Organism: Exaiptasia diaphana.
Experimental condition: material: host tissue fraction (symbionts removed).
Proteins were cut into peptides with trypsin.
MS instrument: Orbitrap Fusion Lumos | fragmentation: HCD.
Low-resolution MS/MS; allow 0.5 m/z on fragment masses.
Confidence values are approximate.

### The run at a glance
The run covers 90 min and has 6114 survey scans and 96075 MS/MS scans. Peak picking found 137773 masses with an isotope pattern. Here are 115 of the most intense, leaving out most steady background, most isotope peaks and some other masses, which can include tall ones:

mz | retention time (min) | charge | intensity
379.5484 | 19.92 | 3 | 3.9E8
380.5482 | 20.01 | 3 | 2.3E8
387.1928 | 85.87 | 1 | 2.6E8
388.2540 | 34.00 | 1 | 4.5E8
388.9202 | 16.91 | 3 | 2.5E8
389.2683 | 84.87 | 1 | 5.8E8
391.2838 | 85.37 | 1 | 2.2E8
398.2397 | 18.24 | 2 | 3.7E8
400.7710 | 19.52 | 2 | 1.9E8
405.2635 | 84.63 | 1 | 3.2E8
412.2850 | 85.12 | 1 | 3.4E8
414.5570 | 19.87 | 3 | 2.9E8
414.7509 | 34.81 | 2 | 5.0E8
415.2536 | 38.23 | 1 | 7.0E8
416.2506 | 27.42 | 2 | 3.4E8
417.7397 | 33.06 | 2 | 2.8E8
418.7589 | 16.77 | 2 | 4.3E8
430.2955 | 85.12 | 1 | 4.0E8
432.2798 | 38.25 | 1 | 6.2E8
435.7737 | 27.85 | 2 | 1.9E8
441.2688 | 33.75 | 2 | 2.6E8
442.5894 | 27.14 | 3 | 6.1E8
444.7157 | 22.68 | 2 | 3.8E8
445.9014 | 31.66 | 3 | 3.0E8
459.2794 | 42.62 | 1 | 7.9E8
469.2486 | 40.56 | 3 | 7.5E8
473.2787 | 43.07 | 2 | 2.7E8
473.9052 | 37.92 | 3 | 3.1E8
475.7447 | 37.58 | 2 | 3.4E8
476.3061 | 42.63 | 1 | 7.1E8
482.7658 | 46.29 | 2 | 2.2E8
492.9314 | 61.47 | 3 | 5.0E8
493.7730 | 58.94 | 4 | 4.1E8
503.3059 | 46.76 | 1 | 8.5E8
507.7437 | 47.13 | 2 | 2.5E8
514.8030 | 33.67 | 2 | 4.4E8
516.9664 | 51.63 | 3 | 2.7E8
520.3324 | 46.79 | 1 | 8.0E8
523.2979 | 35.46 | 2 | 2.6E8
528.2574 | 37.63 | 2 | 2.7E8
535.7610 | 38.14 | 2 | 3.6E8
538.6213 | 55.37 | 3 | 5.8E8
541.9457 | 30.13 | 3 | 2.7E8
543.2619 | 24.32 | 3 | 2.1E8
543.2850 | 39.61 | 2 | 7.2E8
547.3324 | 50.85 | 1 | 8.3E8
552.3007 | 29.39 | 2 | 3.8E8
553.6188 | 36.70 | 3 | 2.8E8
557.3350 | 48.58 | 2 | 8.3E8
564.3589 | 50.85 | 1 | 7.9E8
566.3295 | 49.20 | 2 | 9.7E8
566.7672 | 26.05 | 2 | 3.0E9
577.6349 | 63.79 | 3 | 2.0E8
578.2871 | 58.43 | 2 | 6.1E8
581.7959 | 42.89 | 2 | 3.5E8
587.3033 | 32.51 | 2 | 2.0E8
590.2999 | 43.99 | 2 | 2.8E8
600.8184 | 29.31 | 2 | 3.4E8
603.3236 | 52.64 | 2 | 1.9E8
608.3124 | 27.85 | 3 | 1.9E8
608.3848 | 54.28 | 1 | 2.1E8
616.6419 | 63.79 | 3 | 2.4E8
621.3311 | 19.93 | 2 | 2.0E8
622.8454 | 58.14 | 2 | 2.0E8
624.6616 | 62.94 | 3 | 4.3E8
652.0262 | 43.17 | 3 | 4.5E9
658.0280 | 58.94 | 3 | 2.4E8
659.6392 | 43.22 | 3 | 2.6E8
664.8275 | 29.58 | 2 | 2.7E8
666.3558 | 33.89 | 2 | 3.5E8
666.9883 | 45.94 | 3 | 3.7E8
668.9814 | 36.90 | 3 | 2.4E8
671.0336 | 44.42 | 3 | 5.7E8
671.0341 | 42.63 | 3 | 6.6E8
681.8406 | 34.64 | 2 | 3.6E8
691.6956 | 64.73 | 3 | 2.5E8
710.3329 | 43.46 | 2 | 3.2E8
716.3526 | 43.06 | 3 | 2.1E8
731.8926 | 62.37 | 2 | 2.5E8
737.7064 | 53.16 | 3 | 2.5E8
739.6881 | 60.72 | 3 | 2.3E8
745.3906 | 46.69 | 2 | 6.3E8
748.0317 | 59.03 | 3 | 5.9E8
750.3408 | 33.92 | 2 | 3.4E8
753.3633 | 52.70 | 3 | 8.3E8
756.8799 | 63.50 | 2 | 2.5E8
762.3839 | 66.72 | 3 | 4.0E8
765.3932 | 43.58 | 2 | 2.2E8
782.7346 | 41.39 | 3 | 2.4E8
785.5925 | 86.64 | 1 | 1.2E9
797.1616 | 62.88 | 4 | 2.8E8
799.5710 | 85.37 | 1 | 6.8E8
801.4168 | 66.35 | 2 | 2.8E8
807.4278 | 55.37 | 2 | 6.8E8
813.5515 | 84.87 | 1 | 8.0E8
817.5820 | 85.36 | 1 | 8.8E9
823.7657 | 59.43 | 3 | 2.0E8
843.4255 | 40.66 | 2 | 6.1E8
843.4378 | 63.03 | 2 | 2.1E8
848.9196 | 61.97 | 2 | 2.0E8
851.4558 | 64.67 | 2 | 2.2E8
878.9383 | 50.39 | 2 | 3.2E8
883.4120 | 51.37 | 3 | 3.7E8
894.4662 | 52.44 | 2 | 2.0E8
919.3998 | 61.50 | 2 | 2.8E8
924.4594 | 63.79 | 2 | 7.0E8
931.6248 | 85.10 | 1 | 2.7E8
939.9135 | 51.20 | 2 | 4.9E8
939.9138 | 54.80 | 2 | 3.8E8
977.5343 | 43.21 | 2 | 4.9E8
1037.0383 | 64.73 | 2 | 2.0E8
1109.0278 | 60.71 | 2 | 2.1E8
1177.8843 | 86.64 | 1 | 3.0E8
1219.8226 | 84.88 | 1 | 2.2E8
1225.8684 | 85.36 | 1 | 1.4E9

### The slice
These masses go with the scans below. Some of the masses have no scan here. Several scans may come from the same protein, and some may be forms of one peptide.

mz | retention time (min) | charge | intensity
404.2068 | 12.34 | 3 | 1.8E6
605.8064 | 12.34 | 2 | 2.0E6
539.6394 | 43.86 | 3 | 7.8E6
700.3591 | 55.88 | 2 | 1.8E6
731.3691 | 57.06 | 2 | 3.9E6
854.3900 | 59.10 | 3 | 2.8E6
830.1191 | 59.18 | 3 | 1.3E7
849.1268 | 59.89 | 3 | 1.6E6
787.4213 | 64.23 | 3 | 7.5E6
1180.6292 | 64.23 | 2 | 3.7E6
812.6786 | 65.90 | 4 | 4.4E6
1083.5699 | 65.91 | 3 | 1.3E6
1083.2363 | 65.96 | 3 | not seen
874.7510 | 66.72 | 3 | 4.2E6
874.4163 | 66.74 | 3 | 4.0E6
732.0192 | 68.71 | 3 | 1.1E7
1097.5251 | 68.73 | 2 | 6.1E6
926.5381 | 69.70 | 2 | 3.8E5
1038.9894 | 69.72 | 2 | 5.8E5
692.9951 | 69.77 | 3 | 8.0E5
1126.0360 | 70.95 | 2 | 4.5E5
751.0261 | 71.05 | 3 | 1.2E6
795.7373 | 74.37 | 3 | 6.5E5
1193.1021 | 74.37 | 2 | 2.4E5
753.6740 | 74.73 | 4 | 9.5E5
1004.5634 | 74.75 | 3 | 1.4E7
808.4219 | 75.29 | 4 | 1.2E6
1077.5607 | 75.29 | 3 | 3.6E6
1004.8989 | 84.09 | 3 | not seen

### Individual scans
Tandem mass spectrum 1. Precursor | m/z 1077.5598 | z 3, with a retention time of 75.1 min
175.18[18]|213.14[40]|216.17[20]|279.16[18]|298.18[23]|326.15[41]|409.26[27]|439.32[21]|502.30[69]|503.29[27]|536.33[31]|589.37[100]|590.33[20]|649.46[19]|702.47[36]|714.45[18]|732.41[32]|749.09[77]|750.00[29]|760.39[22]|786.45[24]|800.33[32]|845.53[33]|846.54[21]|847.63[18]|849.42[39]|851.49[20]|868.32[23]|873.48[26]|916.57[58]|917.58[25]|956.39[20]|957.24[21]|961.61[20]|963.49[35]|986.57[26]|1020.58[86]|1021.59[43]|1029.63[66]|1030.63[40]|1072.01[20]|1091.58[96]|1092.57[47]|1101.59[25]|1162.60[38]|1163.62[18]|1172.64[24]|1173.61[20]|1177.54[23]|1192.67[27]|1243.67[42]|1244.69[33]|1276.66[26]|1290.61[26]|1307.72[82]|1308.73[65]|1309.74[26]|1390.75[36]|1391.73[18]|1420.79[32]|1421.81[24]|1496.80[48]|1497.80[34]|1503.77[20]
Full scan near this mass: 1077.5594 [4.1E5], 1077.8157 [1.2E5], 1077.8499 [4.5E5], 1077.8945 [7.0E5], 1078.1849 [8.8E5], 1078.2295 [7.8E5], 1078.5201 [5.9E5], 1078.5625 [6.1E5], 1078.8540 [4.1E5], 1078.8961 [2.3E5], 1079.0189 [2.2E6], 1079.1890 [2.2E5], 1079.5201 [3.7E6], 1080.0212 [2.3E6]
First choice: [-17.0265]-QSPLVSHLALYDIVNTPGVAADLSHISTNSK - 99%
Protein: Malate dehydrogenase (A0A913X2K8)
What each peak is: 216.17 = y2-18; 279.16 = b3-17; 298.18 = b6(2+); 409.26 = b4; 536.33 = y5; 649.46 = y6; 714.45 = b7-18; 732.41 = b7; 749.09 = y15(2+); 760.39 = b14(2+); 786.45 = y7; 845.53 = b8; 846.54 = b8 iso1; 868.32 = b16(2+); 873.48 = y8; 916.57 = b9 or b17(2+); 986.57 = y9; 1029.63 = b10; 1030.63 = b10 iso1; 1101.59 = y10; 1172.64 = y11; 1173.61 = y11 iso1; 1192.67 = b11; 1243.67 = y12; 1244.69 = y12 iso1; 1290.61 = b12-17; 1307.72 = b12; 1308.73 = b12 iso1; 1420.79 = b13; 1421.81 = b13 iso1; 1496.80 = y15; 1497.80 = y15 iso1

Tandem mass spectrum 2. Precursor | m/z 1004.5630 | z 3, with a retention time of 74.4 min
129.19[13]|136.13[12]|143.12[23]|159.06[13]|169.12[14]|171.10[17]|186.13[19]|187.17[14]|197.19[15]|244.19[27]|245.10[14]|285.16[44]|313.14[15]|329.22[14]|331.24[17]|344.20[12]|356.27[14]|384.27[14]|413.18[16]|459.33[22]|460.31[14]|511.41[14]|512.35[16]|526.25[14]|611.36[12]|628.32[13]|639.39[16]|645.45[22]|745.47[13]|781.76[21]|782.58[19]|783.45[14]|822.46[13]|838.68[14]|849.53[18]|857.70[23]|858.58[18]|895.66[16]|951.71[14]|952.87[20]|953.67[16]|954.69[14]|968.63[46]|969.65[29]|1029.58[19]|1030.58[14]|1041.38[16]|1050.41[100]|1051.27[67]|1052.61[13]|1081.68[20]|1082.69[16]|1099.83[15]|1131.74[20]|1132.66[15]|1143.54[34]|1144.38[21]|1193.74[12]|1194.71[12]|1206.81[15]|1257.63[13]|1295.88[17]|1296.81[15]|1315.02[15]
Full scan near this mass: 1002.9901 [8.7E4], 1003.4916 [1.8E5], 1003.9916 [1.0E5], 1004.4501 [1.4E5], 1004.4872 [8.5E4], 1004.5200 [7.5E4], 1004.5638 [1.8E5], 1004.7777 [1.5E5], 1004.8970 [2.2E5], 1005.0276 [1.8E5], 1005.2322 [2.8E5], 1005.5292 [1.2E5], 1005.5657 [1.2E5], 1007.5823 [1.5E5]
First choice: GLNVDEVSVPVIGGHSGVTILPLLSQVSPK - 99%
Protein: Malate dehydrogenase (A0A913X2K8)
What each peak is: 143.12 = a2; 171.10 = b2; 244.19 = y2; 285.16 = b3; 331.24 = y3; 356.27 = a4; 384.27 = b4; 628.32 = b6; 645.45 = y6; 838.68 = y16(2+) or y25(3+); 895.66 = y18(2+); 968.63 = y9; 969.65 = y9 iso1; 1050.41 = y21(2+); 1081.68 = y10; 1082.69 = y10 iso1; 1099.83 = y22(2+); 1143.54 = y23(2+); 1295.88 = y12; 1296.81 = y12 iso1; 1315.02 = y26(2+)

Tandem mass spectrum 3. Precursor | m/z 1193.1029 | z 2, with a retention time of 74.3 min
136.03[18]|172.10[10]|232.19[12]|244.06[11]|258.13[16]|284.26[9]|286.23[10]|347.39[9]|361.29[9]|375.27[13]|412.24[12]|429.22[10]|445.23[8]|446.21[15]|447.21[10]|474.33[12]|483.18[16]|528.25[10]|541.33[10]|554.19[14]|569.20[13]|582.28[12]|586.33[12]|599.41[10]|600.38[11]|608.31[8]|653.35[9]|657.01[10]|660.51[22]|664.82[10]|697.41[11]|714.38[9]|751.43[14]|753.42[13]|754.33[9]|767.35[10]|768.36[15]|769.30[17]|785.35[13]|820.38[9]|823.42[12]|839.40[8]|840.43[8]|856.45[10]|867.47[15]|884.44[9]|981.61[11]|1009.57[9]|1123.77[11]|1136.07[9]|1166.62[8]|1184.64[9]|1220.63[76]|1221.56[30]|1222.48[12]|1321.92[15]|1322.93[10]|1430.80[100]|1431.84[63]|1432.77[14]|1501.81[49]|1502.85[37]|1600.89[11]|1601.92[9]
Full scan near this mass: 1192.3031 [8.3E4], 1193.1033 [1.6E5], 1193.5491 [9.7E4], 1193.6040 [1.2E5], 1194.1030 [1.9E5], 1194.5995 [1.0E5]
First choice: WVGNEQAVAPLPNWYSVLEGR - 99%
Protein: alpha-L-fucosidase (A0A913XAG1)
What each peak is: 136.03 = immonium Y; 232.19 = y2; 258.13 = a2; 286.23 = b2; 361.29 = y3; 429.22 = a4; 474.33 = y4; 569.20 = b5-17; 586.33 = b5; 660.51 = y6; 697.41 = b6-17; 714.38 = b6; 751.43 = y13(2+); 767.35 = b7-18; 768.36 = b7-17; 785.35 = b7; 823.42 = y7; 856.45 = a8; 867.47 = b8-17; 884.44 = b8; 1009.57 = y8; 1220.63 = y10; 1221.56 = y10 iso1; 1430.80 = y12; 1431.84 = y12 iso1; 1501.81 = y13; 1502.85 = y13 iso1; 1600.89 = y14; 1601.92 = y14 iso1

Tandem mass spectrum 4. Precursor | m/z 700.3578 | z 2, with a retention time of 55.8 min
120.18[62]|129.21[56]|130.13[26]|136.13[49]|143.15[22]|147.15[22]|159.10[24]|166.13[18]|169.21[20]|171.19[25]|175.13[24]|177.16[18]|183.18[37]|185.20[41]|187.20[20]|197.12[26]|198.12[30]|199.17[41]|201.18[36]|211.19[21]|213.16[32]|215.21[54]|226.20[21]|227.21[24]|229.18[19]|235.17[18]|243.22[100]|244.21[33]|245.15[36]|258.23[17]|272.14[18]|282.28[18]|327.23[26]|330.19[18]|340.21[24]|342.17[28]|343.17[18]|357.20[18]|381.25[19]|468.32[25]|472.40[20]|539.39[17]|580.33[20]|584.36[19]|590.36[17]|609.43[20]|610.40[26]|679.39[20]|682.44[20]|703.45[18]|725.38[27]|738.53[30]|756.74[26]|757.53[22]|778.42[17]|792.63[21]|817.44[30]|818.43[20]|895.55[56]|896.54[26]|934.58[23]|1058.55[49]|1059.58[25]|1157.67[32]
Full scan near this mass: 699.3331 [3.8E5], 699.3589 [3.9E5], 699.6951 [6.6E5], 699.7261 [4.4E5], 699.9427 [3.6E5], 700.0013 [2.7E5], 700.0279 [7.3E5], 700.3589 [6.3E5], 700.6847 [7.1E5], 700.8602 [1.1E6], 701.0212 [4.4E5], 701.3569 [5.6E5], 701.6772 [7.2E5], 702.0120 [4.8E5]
First choice: IEVYGIDAASFSK - 99%
Protein: guanylate kinase (A0A913WRY5)
What each peak is: 120.18 = immonium F; 129.21 = y1-18; 136.13 = immonium Y; 147.15 = y1; 215.21 = a2; 243.22 = b2; 342.17 = b3; 381.25 = y3; 468.32 = y4; 539.39 = y5; 610.40 = y6; 725.38 = y7; 895.55 = y9; 896.54 = y9 iso1; 1058.55 = y10; 1059.58 = y10 iso1; 1157.67 = y11

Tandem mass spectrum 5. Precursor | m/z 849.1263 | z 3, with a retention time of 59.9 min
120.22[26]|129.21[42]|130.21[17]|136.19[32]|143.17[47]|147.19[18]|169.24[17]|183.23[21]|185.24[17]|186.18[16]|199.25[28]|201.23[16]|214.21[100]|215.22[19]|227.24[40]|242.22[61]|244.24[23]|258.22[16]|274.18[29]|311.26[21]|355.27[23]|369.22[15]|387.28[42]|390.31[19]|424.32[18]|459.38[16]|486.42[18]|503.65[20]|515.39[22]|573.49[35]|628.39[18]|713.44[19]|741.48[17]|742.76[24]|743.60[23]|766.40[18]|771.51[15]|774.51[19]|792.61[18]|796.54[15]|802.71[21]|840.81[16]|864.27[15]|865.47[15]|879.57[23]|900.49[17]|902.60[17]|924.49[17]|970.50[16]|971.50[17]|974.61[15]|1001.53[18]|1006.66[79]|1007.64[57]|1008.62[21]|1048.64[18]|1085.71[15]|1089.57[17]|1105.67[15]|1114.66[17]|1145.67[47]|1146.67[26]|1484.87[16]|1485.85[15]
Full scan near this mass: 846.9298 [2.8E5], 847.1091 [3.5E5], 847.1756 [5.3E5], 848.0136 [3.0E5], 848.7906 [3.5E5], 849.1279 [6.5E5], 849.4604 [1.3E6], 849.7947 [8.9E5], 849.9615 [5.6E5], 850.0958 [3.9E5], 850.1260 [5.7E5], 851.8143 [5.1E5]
First choice: [+57.0215]-AIIC[+57.0215]IISNPVNSTVPIASEAYKK - 65%
Protein: Malate dehydrogenase (A0A913X2K8), if the peptide is right
What each peak is: 129.21 = b1 or y1-18; 136.19 = immonium Y; 147.19 = y1; 214.21 = a2; 242.22 = b2; 258.22 = y2-17 or b4(2+); 355.27 = b3; 515.39 = b4; 573.49 = y16(3+); 628.39 = b5; 741.48 = b6; 796.54 = y7; 802.71 = y15(2+); 924.49 = b8-18; 1006.66 = y9; 1007.64 = y9 iso1; 1105.67 = y10

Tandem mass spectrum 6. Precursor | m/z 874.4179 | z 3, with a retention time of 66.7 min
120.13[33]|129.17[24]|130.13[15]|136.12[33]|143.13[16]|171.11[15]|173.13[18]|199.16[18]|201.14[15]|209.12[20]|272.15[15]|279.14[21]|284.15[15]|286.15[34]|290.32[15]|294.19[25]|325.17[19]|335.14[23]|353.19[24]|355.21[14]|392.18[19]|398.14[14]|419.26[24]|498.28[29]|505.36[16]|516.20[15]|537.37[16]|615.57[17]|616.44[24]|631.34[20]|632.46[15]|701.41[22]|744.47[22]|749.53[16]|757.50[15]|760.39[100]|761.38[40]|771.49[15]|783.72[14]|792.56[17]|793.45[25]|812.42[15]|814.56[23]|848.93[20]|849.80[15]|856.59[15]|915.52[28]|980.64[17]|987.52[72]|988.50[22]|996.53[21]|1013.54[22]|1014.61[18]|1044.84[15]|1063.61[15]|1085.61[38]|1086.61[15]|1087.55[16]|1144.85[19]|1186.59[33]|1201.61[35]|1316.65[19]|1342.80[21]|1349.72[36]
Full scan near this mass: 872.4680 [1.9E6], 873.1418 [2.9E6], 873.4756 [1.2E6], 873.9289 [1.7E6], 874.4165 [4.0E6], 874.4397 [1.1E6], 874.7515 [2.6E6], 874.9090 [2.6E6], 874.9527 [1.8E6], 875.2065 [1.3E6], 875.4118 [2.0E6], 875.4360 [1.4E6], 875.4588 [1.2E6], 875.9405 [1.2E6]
First choice: EPGSYDYIIINDDLNQAYKDFK - 90%
Protein: guanylate kinase (A0A913WRY5)
What each peak is: 120.13 = immonium F; 129.17 = y1-18; 136.12 = immonium Y; 199.16 = a2; 209.12 = b2-18; 284.15 = b3; 294.19 = y2; 353.19 = b4-18; 392.18 = y3-17; 516.20 = b5-18; 537.37 = y4; 771.49 = y6; 792.56 = y13(2+); 812.42 = b7; 848.93 = y14(2+); 996.53 = y8-17; 1013.54 = y8; 1014.61 = y8 iso1; 1044.84 = y17(2+)

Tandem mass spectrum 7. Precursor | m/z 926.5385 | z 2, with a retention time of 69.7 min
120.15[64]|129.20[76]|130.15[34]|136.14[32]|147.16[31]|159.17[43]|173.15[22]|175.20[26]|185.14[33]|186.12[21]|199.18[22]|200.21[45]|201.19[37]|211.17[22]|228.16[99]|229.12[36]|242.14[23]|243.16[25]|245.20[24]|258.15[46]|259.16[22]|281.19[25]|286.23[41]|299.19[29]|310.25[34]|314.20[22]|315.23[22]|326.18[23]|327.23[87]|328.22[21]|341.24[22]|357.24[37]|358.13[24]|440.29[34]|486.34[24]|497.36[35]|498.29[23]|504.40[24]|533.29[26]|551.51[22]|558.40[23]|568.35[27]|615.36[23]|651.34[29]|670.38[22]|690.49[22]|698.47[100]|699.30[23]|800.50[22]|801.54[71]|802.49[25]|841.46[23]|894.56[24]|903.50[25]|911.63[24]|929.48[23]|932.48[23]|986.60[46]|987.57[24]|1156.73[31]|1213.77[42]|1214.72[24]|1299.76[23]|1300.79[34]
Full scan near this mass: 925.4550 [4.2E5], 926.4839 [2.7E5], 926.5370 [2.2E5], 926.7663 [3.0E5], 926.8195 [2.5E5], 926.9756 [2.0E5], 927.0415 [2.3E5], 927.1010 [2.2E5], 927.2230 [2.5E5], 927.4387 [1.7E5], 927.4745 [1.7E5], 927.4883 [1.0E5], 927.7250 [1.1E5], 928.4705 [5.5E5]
First choice: [+57.0215]-VAVLGAAGGIGQPMSLLLK - 70%
Protein: Malate dehydrogenase (A0A913X2K8), if the peptide is right
What each peak is: 129.20 = a1; 147.16 = y1; 200.21 = a2; 211.17 = b2-17; 228.16 = b2; 242.14 = y2-18; 243.16 = y2-17; 299.19 = a3; 327.23 = b3; 440.29 = b4; 486.34 = y4; 497.36 = b5; 568.35 = b6; 801.54 = y7; 802.49 = y7 iso1; 911.63 = y8-18; 929.48 = y8; 986.60 = y9; 987.57 = y9 iso1; 1156.73 = y11; 1213.77 = y12; 1214.72 = y12 iso1

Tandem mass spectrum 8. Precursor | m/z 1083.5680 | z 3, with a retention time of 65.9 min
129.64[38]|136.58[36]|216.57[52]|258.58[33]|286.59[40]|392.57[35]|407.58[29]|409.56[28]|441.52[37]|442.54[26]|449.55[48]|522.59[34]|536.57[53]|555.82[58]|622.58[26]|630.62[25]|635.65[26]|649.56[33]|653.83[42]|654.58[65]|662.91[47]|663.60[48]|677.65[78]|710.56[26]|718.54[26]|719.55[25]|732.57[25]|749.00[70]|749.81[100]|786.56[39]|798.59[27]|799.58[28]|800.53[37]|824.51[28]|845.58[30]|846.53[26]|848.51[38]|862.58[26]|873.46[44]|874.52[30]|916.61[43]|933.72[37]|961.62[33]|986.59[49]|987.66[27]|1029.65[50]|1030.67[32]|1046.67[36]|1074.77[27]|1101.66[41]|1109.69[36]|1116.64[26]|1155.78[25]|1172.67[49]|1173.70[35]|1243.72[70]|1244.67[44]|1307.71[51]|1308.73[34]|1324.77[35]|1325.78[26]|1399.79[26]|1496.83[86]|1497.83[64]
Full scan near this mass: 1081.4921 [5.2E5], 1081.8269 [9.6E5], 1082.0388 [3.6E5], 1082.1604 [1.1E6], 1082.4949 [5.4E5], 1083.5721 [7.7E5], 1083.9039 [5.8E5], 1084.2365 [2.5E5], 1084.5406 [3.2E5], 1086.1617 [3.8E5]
First choice: QSPLVSHLALYDIVNTPGVAADLSHISTNSK isolated at M+1 - 90%; QSPLVSHLALYDIVN[+0.9840]TPGVAADLSHISTNSK - 10%
Protein: Malate dehydrogenase (A0A913X2K8)
What each peak is (first sequence): 449.55 = y4; 536.57 = y5; 622.58 = y12(2+); 649.56 = y6; 662.91 = b12(2+); 732.57 = b7-17; 749.00 = y15(2+); 786.56 = y7; 799.58 = y16(2+); 845.58 = b8-17; 862.58 = b8; 873.46 = y8; 874.52 = y8 iso1; 933.72 = b9; 986.59 = y9; 987.66 = y9 iso1; 1046.67 = b10; 1101.66 = y10; 1155.78 = y11-17; 1172.67 = y11; 1173.70 = y11 iso1; 1243.72 = y12; 1244.67 = y12 iso1; 1324.77 = b12; 1325.78 = b12 iso1; 1399.79 = y14; 1496.83 = y15; 1497.83 = y15 iso1

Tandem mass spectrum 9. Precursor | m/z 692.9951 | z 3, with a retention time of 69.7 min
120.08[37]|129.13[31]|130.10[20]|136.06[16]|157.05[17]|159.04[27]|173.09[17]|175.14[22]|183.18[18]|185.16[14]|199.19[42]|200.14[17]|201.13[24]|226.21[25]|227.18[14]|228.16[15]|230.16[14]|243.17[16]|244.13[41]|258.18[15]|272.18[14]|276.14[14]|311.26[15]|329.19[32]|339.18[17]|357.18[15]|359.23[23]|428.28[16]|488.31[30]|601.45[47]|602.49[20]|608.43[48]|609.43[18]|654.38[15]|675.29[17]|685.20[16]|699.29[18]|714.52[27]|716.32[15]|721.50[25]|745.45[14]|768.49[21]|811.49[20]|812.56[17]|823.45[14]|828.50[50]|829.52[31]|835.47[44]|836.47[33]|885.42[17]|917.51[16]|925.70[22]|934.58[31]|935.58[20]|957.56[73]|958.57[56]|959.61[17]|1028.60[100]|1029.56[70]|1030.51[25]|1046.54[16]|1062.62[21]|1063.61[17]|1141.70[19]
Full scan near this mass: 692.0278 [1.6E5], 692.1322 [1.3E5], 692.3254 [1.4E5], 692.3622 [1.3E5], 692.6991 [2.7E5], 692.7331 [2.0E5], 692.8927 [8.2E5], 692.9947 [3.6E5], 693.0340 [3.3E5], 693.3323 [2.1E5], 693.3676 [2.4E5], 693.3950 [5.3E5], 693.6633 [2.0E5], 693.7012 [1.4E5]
First choice: DNDENQWLQVNLGQFTR - 99%
Protein: guanylate kinase (A0A913WRY5)
What each peak is: 120.08 = immonium F; 159.04 = immonium W; 175.14 = y1; 230.16 = b2; 258.18 = y2-18; 276.14 = y2; 608.43 = y5; 609.43 = y5 iso1; 699.29 = b6-17; 716.32 = b6; 721.50 = y6; 745.45 = y12(2+); 835.47 = y7; 917.51 = y8-17; 934.58 = y8; 935.58 = y8 iso1; 1062.62 = y9; 1063.61 = y9 iso1

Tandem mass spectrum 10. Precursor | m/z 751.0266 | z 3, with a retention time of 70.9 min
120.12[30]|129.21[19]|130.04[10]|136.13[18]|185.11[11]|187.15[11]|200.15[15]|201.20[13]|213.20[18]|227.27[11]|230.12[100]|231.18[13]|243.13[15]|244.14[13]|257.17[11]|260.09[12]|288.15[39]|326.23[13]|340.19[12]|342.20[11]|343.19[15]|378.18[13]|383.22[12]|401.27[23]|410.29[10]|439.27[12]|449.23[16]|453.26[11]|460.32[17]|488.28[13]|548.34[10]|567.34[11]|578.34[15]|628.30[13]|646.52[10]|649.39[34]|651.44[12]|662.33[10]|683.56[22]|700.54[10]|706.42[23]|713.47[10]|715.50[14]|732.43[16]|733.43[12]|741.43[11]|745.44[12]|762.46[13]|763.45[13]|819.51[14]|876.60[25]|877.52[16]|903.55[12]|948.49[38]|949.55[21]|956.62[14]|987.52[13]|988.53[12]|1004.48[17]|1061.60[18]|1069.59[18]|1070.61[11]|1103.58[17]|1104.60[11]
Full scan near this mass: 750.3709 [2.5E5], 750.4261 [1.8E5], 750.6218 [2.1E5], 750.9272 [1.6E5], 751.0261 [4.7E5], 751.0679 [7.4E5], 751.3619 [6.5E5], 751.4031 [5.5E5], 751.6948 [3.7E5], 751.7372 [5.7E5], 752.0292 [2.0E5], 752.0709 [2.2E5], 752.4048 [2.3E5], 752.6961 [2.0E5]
First choice: [+57.0215]-DDLFNTNASIVQNLAEAC[+57.0215]AK - 65%
Protein: Malate dehydrogenase (A0A913X2K8), if the peptide is right
What each peak is: 120.12 = immonium F; 129.21 = y1-18; 260.09 = a2; 288.15 = b2; 378.18 = y3; 383.22 = b3-18; 401.27 = b3; 449.23 = y4; 548.34 = b4; 578.34 = y5; 649.39 = y6; 662.33 = b5; 762.46 = y7; 763.45 = b6; 876.60 = y8; 948.49 = b8; 949.55 = b8 iso1; 987.52 = y9-17; 1004.48 = y9; 1103.58 = y10; 1104.60 = y10 iso1

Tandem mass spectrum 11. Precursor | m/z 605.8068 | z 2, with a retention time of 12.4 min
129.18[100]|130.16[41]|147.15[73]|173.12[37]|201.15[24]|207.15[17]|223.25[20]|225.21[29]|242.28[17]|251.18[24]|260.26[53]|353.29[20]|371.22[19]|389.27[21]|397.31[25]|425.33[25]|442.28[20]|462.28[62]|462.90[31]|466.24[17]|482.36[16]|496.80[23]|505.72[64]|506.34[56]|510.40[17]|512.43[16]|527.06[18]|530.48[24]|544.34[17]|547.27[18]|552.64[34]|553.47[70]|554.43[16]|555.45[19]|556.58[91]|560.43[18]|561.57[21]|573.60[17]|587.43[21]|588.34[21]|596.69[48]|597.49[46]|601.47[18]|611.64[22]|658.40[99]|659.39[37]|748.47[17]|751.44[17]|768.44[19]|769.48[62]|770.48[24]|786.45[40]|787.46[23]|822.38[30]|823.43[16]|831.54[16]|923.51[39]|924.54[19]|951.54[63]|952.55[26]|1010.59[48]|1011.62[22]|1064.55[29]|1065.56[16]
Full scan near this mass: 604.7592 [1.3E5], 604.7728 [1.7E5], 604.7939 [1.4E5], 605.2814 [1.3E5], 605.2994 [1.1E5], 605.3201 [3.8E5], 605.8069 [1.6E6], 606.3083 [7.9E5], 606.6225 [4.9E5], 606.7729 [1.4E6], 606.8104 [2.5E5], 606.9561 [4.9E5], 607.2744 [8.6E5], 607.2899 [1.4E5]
First choice: VTSHQGPDELK - 99%
Protein: Malate dehydrogenase (A0A913X2K8)
What each peak is: 129.18 = y1-18; 147.15 = y1; 173.12 = a2; 201.15 = b2; 242.28 = y2-18; 260.26 = y2 or a3; 389.27 = y3; 397.31 = a4; 425.33 = b4; 462.28 = y8(2+); 505.72 = y9(2+); 556.58 = y10(2+); 596.69 = precursor-18(2+); 601.47 = y5; 658.40 = y6; 659.39 = y6 iso1; 768.44 = y7-18; 786.45 = y7; 787.46 = y7 iso1; 822.38 = b8; 823.43 = b8 iso1; 923.51 = y8; 924.54 = y8 iso1; 951.54 = b9; 952.55 = b9 iso1; 1010.59 = y9; 1011.62 = y9 iso1; 1064.55 = b10; 1065.56 = b10 iso1

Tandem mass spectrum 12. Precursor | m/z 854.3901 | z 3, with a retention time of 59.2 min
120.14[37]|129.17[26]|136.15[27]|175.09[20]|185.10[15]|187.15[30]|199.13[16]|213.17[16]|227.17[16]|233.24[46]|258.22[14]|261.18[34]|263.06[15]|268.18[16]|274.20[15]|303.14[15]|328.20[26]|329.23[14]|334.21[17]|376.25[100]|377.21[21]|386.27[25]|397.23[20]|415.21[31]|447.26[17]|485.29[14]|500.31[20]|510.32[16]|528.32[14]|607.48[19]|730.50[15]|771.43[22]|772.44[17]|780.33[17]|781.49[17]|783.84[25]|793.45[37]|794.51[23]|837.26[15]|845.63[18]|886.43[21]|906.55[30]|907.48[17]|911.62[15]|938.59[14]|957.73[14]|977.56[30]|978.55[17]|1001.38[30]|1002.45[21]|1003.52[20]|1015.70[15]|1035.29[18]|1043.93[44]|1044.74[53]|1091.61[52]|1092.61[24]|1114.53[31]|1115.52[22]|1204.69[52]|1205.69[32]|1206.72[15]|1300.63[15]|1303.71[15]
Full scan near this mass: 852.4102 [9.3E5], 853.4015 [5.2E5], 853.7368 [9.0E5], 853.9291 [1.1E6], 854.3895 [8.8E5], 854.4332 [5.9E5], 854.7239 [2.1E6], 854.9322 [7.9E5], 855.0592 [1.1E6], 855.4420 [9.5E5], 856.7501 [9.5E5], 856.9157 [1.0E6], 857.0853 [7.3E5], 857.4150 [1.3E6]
First choice: LFDVPDDSITASSVLDDNHNAC[+57.0215]R - 99%
Protein: guanylate kinase (A0A913WRY5)
What each peak is: 120.14 = immonium F; 175.09 = y1; 233.24 = a2; 261.18 = b2; 376.25 = b3; 377.21 = b3 iso1; 386.27 = y6(2+); 447.26 = a4; 607.48 = y10(2+); 771.43 = y6; 780.33 = y14(2+); 837.26 = y15(2+); 886.43 = y7; 1001.38 = y8; 1043.93 = y19(2+); 1114.53 = y9; 1115.52 = y9 iso1; 1300.63 = y11

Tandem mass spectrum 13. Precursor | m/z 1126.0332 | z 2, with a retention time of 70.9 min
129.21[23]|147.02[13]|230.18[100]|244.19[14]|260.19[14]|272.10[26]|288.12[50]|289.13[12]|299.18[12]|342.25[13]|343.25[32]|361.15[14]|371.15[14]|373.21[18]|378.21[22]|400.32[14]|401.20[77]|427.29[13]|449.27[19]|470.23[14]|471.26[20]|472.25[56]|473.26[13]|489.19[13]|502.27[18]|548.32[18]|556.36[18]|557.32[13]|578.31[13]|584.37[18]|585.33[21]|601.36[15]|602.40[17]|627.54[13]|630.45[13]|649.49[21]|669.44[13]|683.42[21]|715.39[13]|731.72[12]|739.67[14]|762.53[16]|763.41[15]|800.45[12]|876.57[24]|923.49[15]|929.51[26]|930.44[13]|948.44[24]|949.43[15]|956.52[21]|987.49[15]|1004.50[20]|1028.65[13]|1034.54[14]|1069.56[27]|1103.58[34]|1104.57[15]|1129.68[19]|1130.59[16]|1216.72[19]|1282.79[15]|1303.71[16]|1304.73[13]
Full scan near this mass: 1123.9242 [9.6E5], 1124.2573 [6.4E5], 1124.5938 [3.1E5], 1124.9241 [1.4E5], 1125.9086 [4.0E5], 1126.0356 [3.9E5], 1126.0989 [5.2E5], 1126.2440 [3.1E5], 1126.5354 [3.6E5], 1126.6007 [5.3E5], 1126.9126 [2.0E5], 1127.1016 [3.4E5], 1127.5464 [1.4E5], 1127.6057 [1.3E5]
First choice: [+57.0215]-DDLFNTNASIVQNLAEAC[+57.0215]AK - 70%
Protein: Malate dehydrogenase (A0A913X2K8), if the peptide is right
What each peak is: 129.21 = y1-18; 147.02 = y1; 260.19 = a2; 288.12 = b2; 361.15 = y3-17; 373.21 = a3; 378.21 = y3; 401.20 = b3; 449.27 = y4; 548.32 = b4; 578.31 = y5; 762.53 = y7; 763.41 = b6; 876.57 = y8; 948.44 = b8; 949.43 = b8 iso1; 987.49 = y9-17; 1004.50 = y9; 1103.58 = y10; 1104.57 = y10 iso1; 1216.72 = y11; 1303.71 = y12; 1304.73 = y12 iso1

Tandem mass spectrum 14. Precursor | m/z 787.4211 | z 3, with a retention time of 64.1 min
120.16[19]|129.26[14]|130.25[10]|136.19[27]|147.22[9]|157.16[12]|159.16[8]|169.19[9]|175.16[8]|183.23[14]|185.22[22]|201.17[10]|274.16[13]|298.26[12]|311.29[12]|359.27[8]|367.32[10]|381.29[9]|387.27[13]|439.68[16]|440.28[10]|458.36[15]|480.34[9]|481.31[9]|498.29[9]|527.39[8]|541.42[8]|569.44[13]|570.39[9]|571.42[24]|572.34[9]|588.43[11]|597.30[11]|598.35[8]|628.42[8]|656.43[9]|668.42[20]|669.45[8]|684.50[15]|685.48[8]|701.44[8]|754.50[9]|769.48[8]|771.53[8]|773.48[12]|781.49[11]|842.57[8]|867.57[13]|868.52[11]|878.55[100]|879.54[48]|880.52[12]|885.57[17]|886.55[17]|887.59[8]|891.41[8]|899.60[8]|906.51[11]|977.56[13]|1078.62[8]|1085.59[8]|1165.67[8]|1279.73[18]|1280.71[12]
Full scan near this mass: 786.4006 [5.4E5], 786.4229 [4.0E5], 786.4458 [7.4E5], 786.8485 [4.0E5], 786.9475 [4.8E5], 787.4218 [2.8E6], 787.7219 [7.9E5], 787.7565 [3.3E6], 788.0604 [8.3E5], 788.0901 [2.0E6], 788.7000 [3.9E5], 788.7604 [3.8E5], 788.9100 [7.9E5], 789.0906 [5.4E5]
First choice: AIIC[+57.0215]IISNPVNSTVPIASEAYK - 99%
Protein: Malate dehydrogenase (A0A913X2K8)
What each peak is: 129.26 = y1-18; 136.19 = immonium Y; 147.22 = y1; 157.16 = a2; 185.22 = b2; 298.26 = b3; 381.29 = y3; 440.28 = b4-18; 458.36 = b4; 571.42 = b5; 572.34 = b5 iso1; 597.30 = y5; 668.42 = y6; 669.45 = y6 iso1; 684.50 = b6; 685.48 = b6 iso1; 771.53 = b7; 781.49 = y7; 867.57 = b8-18; 878.55 = y8; 879.54 = y8 iso1; 885.57 = b8; 977.56 = y9; 1078.62 = y10; 1165.67 = y11; 1279.73 = y12; 1280.71 = y12 iso1

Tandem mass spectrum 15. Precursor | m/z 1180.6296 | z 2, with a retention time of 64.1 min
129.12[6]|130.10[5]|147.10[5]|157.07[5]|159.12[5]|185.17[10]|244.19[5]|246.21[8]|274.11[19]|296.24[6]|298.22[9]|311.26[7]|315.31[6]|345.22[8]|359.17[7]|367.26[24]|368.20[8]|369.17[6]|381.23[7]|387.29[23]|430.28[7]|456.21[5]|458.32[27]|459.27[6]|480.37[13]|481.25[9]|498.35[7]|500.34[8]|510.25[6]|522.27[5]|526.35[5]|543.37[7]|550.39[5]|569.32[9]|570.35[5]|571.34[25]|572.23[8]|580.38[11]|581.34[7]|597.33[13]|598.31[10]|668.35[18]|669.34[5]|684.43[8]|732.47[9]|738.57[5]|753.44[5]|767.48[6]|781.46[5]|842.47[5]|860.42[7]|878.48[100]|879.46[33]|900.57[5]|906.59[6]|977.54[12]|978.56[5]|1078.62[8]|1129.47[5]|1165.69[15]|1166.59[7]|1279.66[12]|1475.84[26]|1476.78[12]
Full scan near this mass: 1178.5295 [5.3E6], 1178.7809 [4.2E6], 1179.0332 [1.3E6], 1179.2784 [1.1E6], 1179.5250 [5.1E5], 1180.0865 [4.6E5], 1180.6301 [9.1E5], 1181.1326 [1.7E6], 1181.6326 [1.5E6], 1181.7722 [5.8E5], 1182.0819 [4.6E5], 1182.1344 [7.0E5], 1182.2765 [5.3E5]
The same neutral mass as scan 14, at another charge and at about the same time. Recurring here: scan 14's y5, y6, y7, y8, y9, y10, y11 and y12.
First choice: AIIC[+57.0215]IISNPVNSTVPIASEAYK - 99%
Protein: Malate dehydrogenase (A0A913X2K8)
What each peak is: 129.12 = y1-18; 147.10 = y1; 157.07 = a2; 185.17 = b2; 298.22 = b3; 381.23 = y3; 430.28 = a4; 458.32 = b4; 459.27 = b4 iso1; 510.25 = y4; 543.37 = a5; 571.34 = b5; 572.23 = b5 iso1; 580.38 = y5-17; 597.33 = y5; 668.35 = y6; 669.34 = y6 iso1; 684.43 = b6; 738.57 = y14(2+); 753.44 = b7-18; 781.46 = y7; 860.42 = y8-18; 878.48 = y8; 879.46 = y8 iso1; 977.54 = y9; 978.56 = y9 iso1; 1078.62 = y10; 1165.69 = y11; 1166.59 = y11 iso1; 1279.66 = y12; 1475.84 = y14; 1476.78 = y14 iso1

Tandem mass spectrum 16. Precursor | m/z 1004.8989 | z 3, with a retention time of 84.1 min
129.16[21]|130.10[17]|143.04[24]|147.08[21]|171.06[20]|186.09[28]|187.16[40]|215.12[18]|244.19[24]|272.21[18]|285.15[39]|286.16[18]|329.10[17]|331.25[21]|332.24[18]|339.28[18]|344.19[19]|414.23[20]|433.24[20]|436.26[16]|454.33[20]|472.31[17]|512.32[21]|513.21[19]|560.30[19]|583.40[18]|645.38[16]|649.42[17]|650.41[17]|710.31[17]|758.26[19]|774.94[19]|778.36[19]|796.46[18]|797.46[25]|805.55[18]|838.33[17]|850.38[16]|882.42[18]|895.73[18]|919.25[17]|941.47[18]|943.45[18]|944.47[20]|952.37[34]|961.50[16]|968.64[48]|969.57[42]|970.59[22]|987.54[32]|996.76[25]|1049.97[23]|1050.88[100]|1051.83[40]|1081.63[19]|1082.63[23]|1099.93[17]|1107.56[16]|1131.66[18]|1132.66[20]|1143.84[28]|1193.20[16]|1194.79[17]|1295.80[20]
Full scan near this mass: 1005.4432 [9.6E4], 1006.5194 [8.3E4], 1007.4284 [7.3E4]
First choice: GLNVDEVSVPVIGGHSGVTILPLLSQVSPK isolated at M+1 - 99%
Protein: Malate dehydrogenase (A0A913X2K8)
What each peak is: 143.04 = a2 or b3(2+); 147.08 = y1; 171.06 = b2; 244.19 = y2; 285.15 = b3; 331.25 = y3; 436.26 = y8(2+); 645.38 = y6; 710.31 = b7-17; 796.46 = b8-18; 895.73 = y18(2+); 952.37 = y19(2+); 968.64 = y9; 1081.63 = y10; 1099.93 = y22(2+); 1194.79 = y11; 1295.80 = y12

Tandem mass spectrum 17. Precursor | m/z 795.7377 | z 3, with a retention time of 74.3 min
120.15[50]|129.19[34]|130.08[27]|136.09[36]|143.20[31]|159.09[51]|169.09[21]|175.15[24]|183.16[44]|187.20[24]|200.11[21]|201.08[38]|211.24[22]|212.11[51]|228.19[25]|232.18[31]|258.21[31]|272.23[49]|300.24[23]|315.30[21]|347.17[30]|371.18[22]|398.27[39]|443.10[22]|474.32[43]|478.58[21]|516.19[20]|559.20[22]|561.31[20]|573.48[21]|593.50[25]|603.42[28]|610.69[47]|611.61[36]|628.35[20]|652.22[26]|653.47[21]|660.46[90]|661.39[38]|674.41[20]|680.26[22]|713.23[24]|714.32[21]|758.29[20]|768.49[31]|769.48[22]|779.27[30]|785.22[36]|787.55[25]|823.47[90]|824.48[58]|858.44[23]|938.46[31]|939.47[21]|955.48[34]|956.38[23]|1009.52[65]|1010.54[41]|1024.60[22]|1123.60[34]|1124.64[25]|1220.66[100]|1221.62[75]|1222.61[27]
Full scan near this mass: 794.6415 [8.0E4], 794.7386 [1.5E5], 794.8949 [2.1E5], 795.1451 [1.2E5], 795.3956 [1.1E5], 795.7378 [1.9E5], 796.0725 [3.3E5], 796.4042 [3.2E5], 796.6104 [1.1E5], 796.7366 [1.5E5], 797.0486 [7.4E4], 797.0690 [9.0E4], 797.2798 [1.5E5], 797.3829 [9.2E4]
The same neutral mass as scan 3, at another charge and at about the same time. Shared peaks include that scan's y2, y4, y6, y7, y8 and y10.
First choice: WVGNEQAVAPLPNWYSVLEGR - 99%
Protein: alpha-L-fucosidase (A0A913XAG1)
What each peak is: 136.09 = immonium Y; 159.09 = immonium W; 175.15 = y1; 232.18 = y2; 258.21 = a2; 315.30 = a3; 474.32 = y4; 573.48 = y5; 610.69 = y10(2+); 660.46 = y6; 661.39 = y6 iso1; 823.47 = y7; 824.48 = y7 iso1; 938.46 = b9-17; 939.47 = b9-17 iso1; 955.48 = b9; 956.38 = b9 iso1; 1009.52 = y8; 1010.54 = y8 iso1; 1123.60 = y9; 1124.64 = y9 iso1; 1220.66 = y10; 1221.62 = y10 iso1

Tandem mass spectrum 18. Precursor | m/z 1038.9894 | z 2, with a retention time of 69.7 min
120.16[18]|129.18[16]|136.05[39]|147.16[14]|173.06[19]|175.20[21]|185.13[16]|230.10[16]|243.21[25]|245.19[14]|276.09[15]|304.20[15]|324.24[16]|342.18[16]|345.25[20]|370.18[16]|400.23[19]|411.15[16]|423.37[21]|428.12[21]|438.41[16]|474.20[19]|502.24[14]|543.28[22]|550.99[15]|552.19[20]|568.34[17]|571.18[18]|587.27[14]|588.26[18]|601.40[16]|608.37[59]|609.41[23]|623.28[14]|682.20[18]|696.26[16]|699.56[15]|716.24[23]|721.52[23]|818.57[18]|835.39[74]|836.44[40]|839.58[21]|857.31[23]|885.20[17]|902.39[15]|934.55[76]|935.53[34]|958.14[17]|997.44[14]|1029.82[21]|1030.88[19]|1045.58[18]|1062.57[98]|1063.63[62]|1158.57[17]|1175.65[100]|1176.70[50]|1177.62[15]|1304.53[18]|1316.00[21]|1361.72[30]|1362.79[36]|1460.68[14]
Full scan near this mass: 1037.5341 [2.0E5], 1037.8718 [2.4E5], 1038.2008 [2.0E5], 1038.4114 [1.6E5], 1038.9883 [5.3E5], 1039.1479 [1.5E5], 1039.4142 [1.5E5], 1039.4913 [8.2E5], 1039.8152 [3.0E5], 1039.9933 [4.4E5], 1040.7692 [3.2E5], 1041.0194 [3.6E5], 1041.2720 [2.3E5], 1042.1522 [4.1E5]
The same neutral mass as scan 9, at another charge and at about the same time. The peaks in common include that scan's b6, y1, y2, y5, y6, y7, y8 and y9.
First choice: DNDENQWLQVNLGQFTR - 99%
Protein: guanylate kinase (A0A913WRY5)
What each peak is: 120.16 = immonium F; 175.20 = y1; 230.10 = b2; 276.09 = y2; 345.25 = b3; 423.37 = y3; 474.20 = b4; 571.18 = b5-17; 588.26 = b5; 608.37 = y5; 609.41 = y5 iso1; 716.24 = b6; 721.52 = y6; 835.39 = y7; 836.44 = y7 iso1; 902.39 = b7; 934.55 = y8; 935.53 = y8 iso1; 997.44 = b8-18; 1029.82 = precursor-18(2+); 1045.58 = y9-17; 1062.57 = y9; 1063.63 = y9 iso1; 1175.65 = y10; 1176.70 = y10 iso1; 1361.72 = y11

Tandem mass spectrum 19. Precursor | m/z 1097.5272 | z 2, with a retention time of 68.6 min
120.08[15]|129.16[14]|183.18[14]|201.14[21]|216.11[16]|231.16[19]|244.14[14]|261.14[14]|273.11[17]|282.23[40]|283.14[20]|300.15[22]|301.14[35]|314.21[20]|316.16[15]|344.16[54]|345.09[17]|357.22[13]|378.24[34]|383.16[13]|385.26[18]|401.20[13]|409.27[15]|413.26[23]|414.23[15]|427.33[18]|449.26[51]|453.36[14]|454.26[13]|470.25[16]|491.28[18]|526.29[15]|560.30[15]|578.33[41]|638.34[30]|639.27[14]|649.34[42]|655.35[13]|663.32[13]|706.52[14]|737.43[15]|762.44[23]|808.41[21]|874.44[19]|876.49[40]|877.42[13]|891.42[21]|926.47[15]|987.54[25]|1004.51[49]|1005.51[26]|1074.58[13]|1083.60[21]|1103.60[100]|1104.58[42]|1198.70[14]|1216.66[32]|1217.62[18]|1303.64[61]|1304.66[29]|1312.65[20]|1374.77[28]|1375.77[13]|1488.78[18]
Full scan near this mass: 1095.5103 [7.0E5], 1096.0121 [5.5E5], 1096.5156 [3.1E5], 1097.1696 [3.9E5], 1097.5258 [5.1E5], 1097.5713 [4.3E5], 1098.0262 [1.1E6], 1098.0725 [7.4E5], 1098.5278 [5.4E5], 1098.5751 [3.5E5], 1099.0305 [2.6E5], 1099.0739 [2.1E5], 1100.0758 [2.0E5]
First choice: DDLFNTNASIVQNLAEAC[+57.0215]AK - 99%
Protein: Malate dehydrogenase (A0A913X2K8)
What each peak is: 120.08 = immonium F; 129.16 = y1-18; 201.14 = y2-17; 231.16 = b2; 316.16 = a3; 344.16 = b3; 378.24 = y3; 449.26 = y4; 491.28 = b4; 560.30 = y5-18; 578.33 = y5; 649.34 = y6; 762.44 = y7; 874.44 = b8-17; 876.49 = y8; 877.42 = y8 iso1; 891.42 = b8; 987.54 = y9-17; 1004.51 = y9; 1005.51 = y9 iso1; 1074.58 = b10-17; 1103.60 = y10; 1104.58 = y10 iso1; 1198.70 = y11-18; 1216.66 = y11; 1217.62 = y11 iso1; 1303.64 = y12; 1304.66 = y12 iso1; 1374.77 = y13; 1375.77 = y13 iso1; 1488.78 = y14

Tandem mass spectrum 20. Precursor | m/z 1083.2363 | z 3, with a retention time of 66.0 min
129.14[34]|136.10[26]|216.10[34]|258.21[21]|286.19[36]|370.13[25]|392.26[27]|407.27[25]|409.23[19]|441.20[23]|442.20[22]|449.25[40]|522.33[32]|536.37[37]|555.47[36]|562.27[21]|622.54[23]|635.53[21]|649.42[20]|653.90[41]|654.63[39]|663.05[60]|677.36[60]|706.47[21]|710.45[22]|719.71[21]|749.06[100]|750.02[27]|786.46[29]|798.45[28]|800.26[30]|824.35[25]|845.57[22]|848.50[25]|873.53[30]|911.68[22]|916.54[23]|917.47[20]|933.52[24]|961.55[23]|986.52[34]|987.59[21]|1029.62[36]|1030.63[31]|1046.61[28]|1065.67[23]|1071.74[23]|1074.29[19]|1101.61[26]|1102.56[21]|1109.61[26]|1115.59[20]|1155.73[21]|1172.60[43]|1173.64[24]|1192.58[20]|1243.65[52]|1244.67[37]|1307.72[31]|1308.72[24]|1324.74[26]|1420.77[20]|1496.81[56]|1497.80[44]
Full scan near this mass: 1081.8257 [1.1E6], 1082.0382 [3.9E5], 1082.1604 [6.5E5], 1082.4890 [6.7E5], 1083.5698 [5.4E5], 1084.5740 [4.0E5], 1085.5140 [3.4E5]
Against scan 1, the neutral mass is about 17.03 Da heavier. Shared peaks include scan 1's y7, y8, y9, y10, y11, y12, y15 and y15(2+). Shifted by that mass: that scan's b10 to 1046.61, b12 to 1324.74.
First choice: QSPLVSHLALYDIVNTPGVAADLSHISTNSK - 99%
Protein: Malate dehydrogenase (A0A913X2K8)
What each peak is: 129.14 = y1-18; 136.10 = immonium Y; 216.10 = b2; 409.23 = b4-17; 449.25 = y4; 536.37 = y5; 622.54 = y12(2+); 649.42 = y6; 663.05 = b12(2+); 719.71 = b13(2+); 749.06 = y15(2+); 786.46 = y7; 873.53 = y8; 933.52 = b9; 986.52 = y9; 987.59 = y9 iso1; 1029.62 = b10-17 or b20-18(2+); 1046.61 = b10; 1074.29 = b21(2+); 1101.61 = y10; 1102.56 = y10 iso1; 1172.60 = y11; 1173.64 = y11 iso1; 1192.58 = b11-17; 1243.65 = y12; 1244.67 = y12 iso1; 1307.72 = b12-17; 1308.72 = b12-17 iso1; 1324.74 = b12; 1420.77 = b13-17; 1496.81 = y15; 1497.80 = y15 iso1

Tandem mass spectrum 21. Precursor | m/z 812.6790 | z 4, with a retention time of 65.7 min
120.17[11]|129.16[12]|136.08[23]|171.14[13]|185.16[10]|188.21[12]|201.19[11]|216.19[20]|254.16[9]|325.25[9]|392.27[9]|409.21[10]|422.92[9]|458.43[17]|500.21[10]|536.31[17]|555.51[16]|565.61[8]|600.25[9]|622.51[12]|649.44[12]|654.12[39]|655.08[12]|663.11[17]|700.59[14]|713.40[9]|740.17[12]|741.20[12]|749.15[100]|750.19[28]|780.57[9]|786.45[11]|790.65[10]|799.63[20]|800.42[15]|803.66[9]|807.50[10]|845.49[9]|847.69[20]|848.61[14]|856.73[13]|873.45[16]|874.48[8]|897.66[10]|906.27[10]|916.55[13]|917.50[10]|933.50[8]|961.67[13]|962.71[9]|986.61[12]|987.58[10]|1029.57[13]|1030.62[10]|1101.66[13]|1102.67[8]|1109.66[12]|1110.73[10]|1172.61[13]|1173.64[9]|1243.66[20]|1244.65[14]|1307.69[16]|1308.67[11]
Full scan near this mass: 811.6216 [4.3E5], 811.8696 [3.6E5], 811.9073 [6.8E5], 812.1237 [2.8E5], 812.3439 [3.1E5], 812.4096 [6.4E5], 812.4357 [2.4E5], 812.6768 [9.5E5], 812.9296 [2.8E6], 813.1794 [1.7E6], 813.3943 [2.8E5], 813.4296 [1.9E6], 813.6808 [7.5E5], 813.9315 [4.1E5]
The same neutral mass as scan 20, at another charge and at about the same time. Recurring here: that scan's y6, y7, y8, y9, y11, y12, y12(2+) and y15(2+).
First choice: QSPLVSHLALYDIVNTPGVAADLSHISTNSK - 99%
Protein: Malate dehydrogenase (A0A913X2K8)
What each peak is: 129.16 = y1-18; 136.08 = immonium Y; 188.21 = a2; 216.19 = b2 or y2-18; 325.25 = y6(2+); 409.21 = b4-17; 536.31 = y5; 622.51 = y12(2+); 649.44 = y6; 654.12 = b12-18(2+); 663.11 = b12(2+); 700.59 = y14(2+); 749.15 = y15(2+); 786.45 = y7; 799.63 = y16(2+); 845.49 = b8-17; 856.73 = y17(2+); 873.45 = y8; 874.48 = y8 iso1; 906.27 = y18(2+); 933.50 = b9; 986.61 = y9; 987.58 = y9 iso1; 1029.57 = b10-17 or b20-18(2+); 1101.66 = y10 or y21(2+); 1172.61 = y11; 1173.64 = y11 iso1; 1243.66 = y12; 1244.65 = y12 iso1; 1307.69 = b12-17; 1308.67 = b12-17 iso1

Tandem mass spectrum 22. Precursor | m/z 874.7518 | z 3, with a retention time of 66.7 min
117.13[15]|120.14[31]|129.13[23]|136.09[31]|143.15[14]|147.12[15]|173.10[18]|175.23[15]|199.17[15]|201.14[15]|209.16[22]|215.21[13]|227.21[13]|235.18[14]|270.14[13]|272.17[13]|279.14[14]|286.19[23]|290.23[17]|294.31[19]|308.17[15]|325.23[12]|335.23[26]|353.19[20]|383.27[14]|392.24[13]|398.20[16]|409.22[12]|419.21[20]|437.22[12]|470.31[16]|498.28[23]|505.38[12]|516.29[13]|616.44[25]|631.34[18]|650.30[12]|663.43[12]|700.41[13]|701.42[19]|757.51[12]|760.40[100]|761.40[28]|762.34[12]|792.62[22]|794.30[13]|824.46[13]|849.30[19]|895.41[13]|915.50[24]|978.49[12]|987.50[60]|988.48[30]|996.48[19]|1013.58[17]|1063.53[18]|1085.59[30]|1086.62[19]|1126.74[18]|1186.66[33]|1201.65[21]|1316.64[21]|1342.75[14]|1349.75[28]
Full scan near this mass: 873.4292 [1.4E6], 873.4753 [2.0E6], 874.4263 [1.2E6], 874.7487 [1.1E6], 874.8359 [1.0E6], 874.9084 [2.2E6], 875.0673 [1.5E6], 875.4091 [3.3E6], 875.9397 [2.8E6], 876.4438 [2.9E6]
First choice: EPGSYDYIIINDDLNQAYKDFK isolated at M+1 - 90%
Protein: guanylate kinase (A0A913WRY5)
What each peak is: 120.14 = immonium F; 129.13 = y1-18; 136.09 = immonium Y; 147.12 = y1; 199.17 = a2; 209.16 = b2-18; 227.21 = b2; 294.31 = y2; 353.19 = b4-18; 392.24 = y3-17; 409.22 = y3; 516.29 = b5-18; 700.41 = y5; 792.62 = y13(2+); 794.30 = b7-18; 849.30 = y14(2+); 987.50 = y16(2+); 996.48 = y8-17; 1013.58 = y8; 1126.74 = y9

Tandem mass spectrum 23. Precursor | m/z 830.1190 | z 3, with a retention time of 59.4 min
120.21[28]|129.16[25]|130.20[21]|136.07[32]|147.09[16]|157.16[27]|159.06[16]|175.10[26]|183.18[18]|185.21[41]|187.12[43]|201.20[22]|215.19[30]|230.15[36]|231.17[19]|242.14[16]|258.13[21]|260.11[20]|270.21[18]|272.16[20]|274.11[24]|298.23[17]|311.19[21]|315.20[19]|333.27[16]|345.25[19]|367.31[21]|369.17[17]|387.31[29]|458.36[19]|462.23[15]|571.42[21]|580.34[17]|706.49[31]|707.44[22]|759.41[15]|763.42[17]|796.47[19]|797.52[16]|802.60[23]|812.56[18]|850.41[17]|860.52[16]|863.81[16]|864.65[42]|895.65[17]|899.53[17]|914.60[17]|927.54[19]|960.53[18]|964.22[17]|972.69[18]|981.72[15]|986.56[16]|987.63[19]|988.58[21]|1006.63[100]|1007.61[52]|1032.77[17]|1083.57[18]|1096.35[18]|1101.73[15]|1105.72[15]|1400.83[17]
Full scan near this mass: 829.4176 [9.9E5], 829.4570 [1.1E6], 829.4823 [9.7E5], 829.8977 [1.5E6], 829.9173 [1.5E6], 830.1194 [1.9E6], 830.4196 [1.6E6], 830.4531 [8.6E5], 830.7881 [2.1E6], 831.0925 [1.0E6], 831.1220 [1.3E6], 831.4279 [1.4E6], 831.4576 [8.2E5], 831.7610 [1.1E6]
Against scan 15, this peptide measures about 128.09 Da heavier. Shared peaks include that scan's b2, b3, b4, b5 and y1. Shifted by that mass, divided by the ion's charge: scan 15's y6 to 796.47 (y7 here), y8 to 1006.63 (y9 here), y9 to 1105.72 (y10 here), y14(2+) to 802.60 (y15(2+) here).
First choice: AIIC[+57.0215]IISNPVNSTVPIASEAYKK - 90%
Protein: Malate dehydrogenase (A0A913X2K8)
What each peak is: 129.16 = y1-18; 136.07 = immonium Y; 147.09 = y1; 157.16 = a2; 185.21 = b2; 270.21 = a3; 298.23 = b3; 458.36 = b4; 571.42 = b5; 796.47 = y7; 802.60 = y15(2+); 981.72 = b19-18(2+); 988.58 = y9-18; 1006.63 = y9; 1007.61 = y9 iso1; 1096.35 = y20(2+); 1105.72 = y10

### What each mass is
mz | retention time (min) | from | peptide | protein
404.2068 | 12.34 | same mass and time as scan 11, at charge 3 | VTSHQGPDELK | Malate dehydrogenase (A0A913X2K8)
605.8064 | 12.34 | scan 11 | VTSHQGPDELK | Malate dehydrogenase (A0A913X2K8)
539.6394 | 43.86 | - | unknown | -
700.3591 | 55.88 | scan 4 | IEVYGIDAASFSK | guanylate kinase (A0A913WRY5)
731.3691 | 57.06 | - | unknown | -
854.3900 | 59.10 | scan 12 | LFDVPDDSITASSVLDDNHNAC[+57.0215]R | guanylate kinase (A0A913WRY5)
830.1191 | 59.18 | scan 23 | AIIC[+57.0215]IISNPVNSTVPIASEAYKK | Malate dehydrogenase (A0A913X2K8)
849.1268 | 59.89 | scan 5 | [+57.0215]-AIIC[+57.0215]IISNPVNSTVPIASEAYKK (uncertain) | Malate dehydrogenase (A0A913X2K8), if the peptide is right
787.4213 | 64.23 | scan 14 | AIIC[+57.0215]IISNPVNSTVPIASEAYK | Malate dehydrogenase (A0A913X2K8)
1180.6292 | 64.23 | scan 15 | AIIC[+57.0215]IISNPVNSTVPIASEAYK | Malate dehydrogenase (A0A913X2K8)
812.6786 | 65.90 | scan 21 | QSPLVSHLALYDIVNTPGVAADLSHISTNSK | Malate dehydrogenase (A0A913X2K8)
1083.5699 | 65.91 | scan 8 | QSPLVSHLALYDIVNTPGVAADLSHISTNSK isolated at M+1 | Malate dehydrogenase (A0A913X2K8)
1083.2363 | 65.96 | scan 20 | QSPLVSHLALYDIVNTPGVAADLSHISTNSK | Malate dehydrogenase (A0A913X2K8)
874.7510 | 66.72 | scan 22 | EPGSYDYIIINDDLNQAYKDFK isolated at M+1 | guanylate kinase (A0A913WRY5)
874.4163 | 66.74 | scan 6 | EPGSYDYIIINDDLNQAYKDFK | guanylate kinase (A0A913WRY5)
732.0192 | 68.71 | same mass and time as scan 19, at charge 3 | DDLFNTNASIVQNLAEAC[+57.0215]AK | Malate dehydrogenase (A0A913X2K8)
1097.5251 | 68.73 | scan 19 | DDLFNTNASIVQNLAEAC[+57.0215]AK | Malate dehydrogenase (A0A913X2K8)
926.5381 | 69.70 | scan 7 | [+57.0215]-VAVLGAAGGIGQPMSLLLK (uncertain) | Malate dehydrogenase (A0A913X2K8), if the peptide is right
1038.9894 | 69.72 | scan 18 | DNDENQWLQVNLGQFTR | guanylate kinase (A0A913WRY5)
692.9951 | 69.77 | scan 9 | DNDENQWLQVNLGQFTR | guanylate kinase (A0A913WRY5)
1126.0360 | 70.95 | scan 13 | [+57.0215]-DDLFNTNASIVQNLAEAC[+57.0215]AK (uncertain) | Malate dehydrogenase (A0A913X2K8), if the peptide is right
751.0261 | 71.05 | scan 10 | [+57.0215]-DDLFNTNASIVQNLAEAC[+57.0215]AK (uncertain) | Malate dehydrogenase (A0A913X2K8), if the peptide is right
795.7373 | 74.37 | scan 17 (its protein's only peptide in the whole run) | WVGNEQAVAPLPNWYSVLEGR | alpha-L-fucosidase (A0A913XAG1) (rests on one peptide)
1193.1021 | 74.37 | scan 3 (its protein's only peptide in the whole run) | WVGNEQAVAPLPNWYSVLEGR | alpha-L-fucosidase (A0A913XAG1) (rests on one peptide)
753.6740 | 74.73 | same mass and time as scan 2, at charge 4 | GLNVDEVSVPVIGGHSGVTILPLLSQVSPK | Malate dehydrogenase (A0A913X2K8)
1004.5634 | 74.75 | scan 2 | GLNVDEVSVPVIGGHSGVTILPLLSQVSPK | Malate dehydrogenase (A0A913X2K8)
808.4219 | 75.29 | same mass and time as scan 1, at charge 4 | [-17.0265]-QSPLVSHLALYDIVNTPGVAADLSHISTNSK | Malate dehydrogenase (A0A913X2K8)
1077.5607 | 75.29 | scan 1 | [-17.0265]-QSPLVSHLALYDIVNTPGVAADLSHISTNSK | Malate dehydrogenase (A0A913X2K8)
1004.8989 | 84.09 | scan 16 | GLNVDEVSVPVIGGHSGVTILPLLSQVSPK isolated at M+1 | Malate dehydrogenase (A0A913X2K8)

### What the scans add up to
- Scans 1, 2, 8, 11, 14, 15, 16, 19, 20, 21 and 23: 6 peptides of Malate dehydrogenase (A0A913X2K8). These scans cover residues 51-92, 116-135, 140-162 and 191-220 of its 341 residues. Scans 5, 7, 10 and 13 may belong here too.
- Scans 4, 6, 9, 12, 18 and 22: 4 peptides of guanylate kinase (A0A913WRY5). These scans cover residues 771-787, 865-900 and 1184-1205 of its 1216 residues.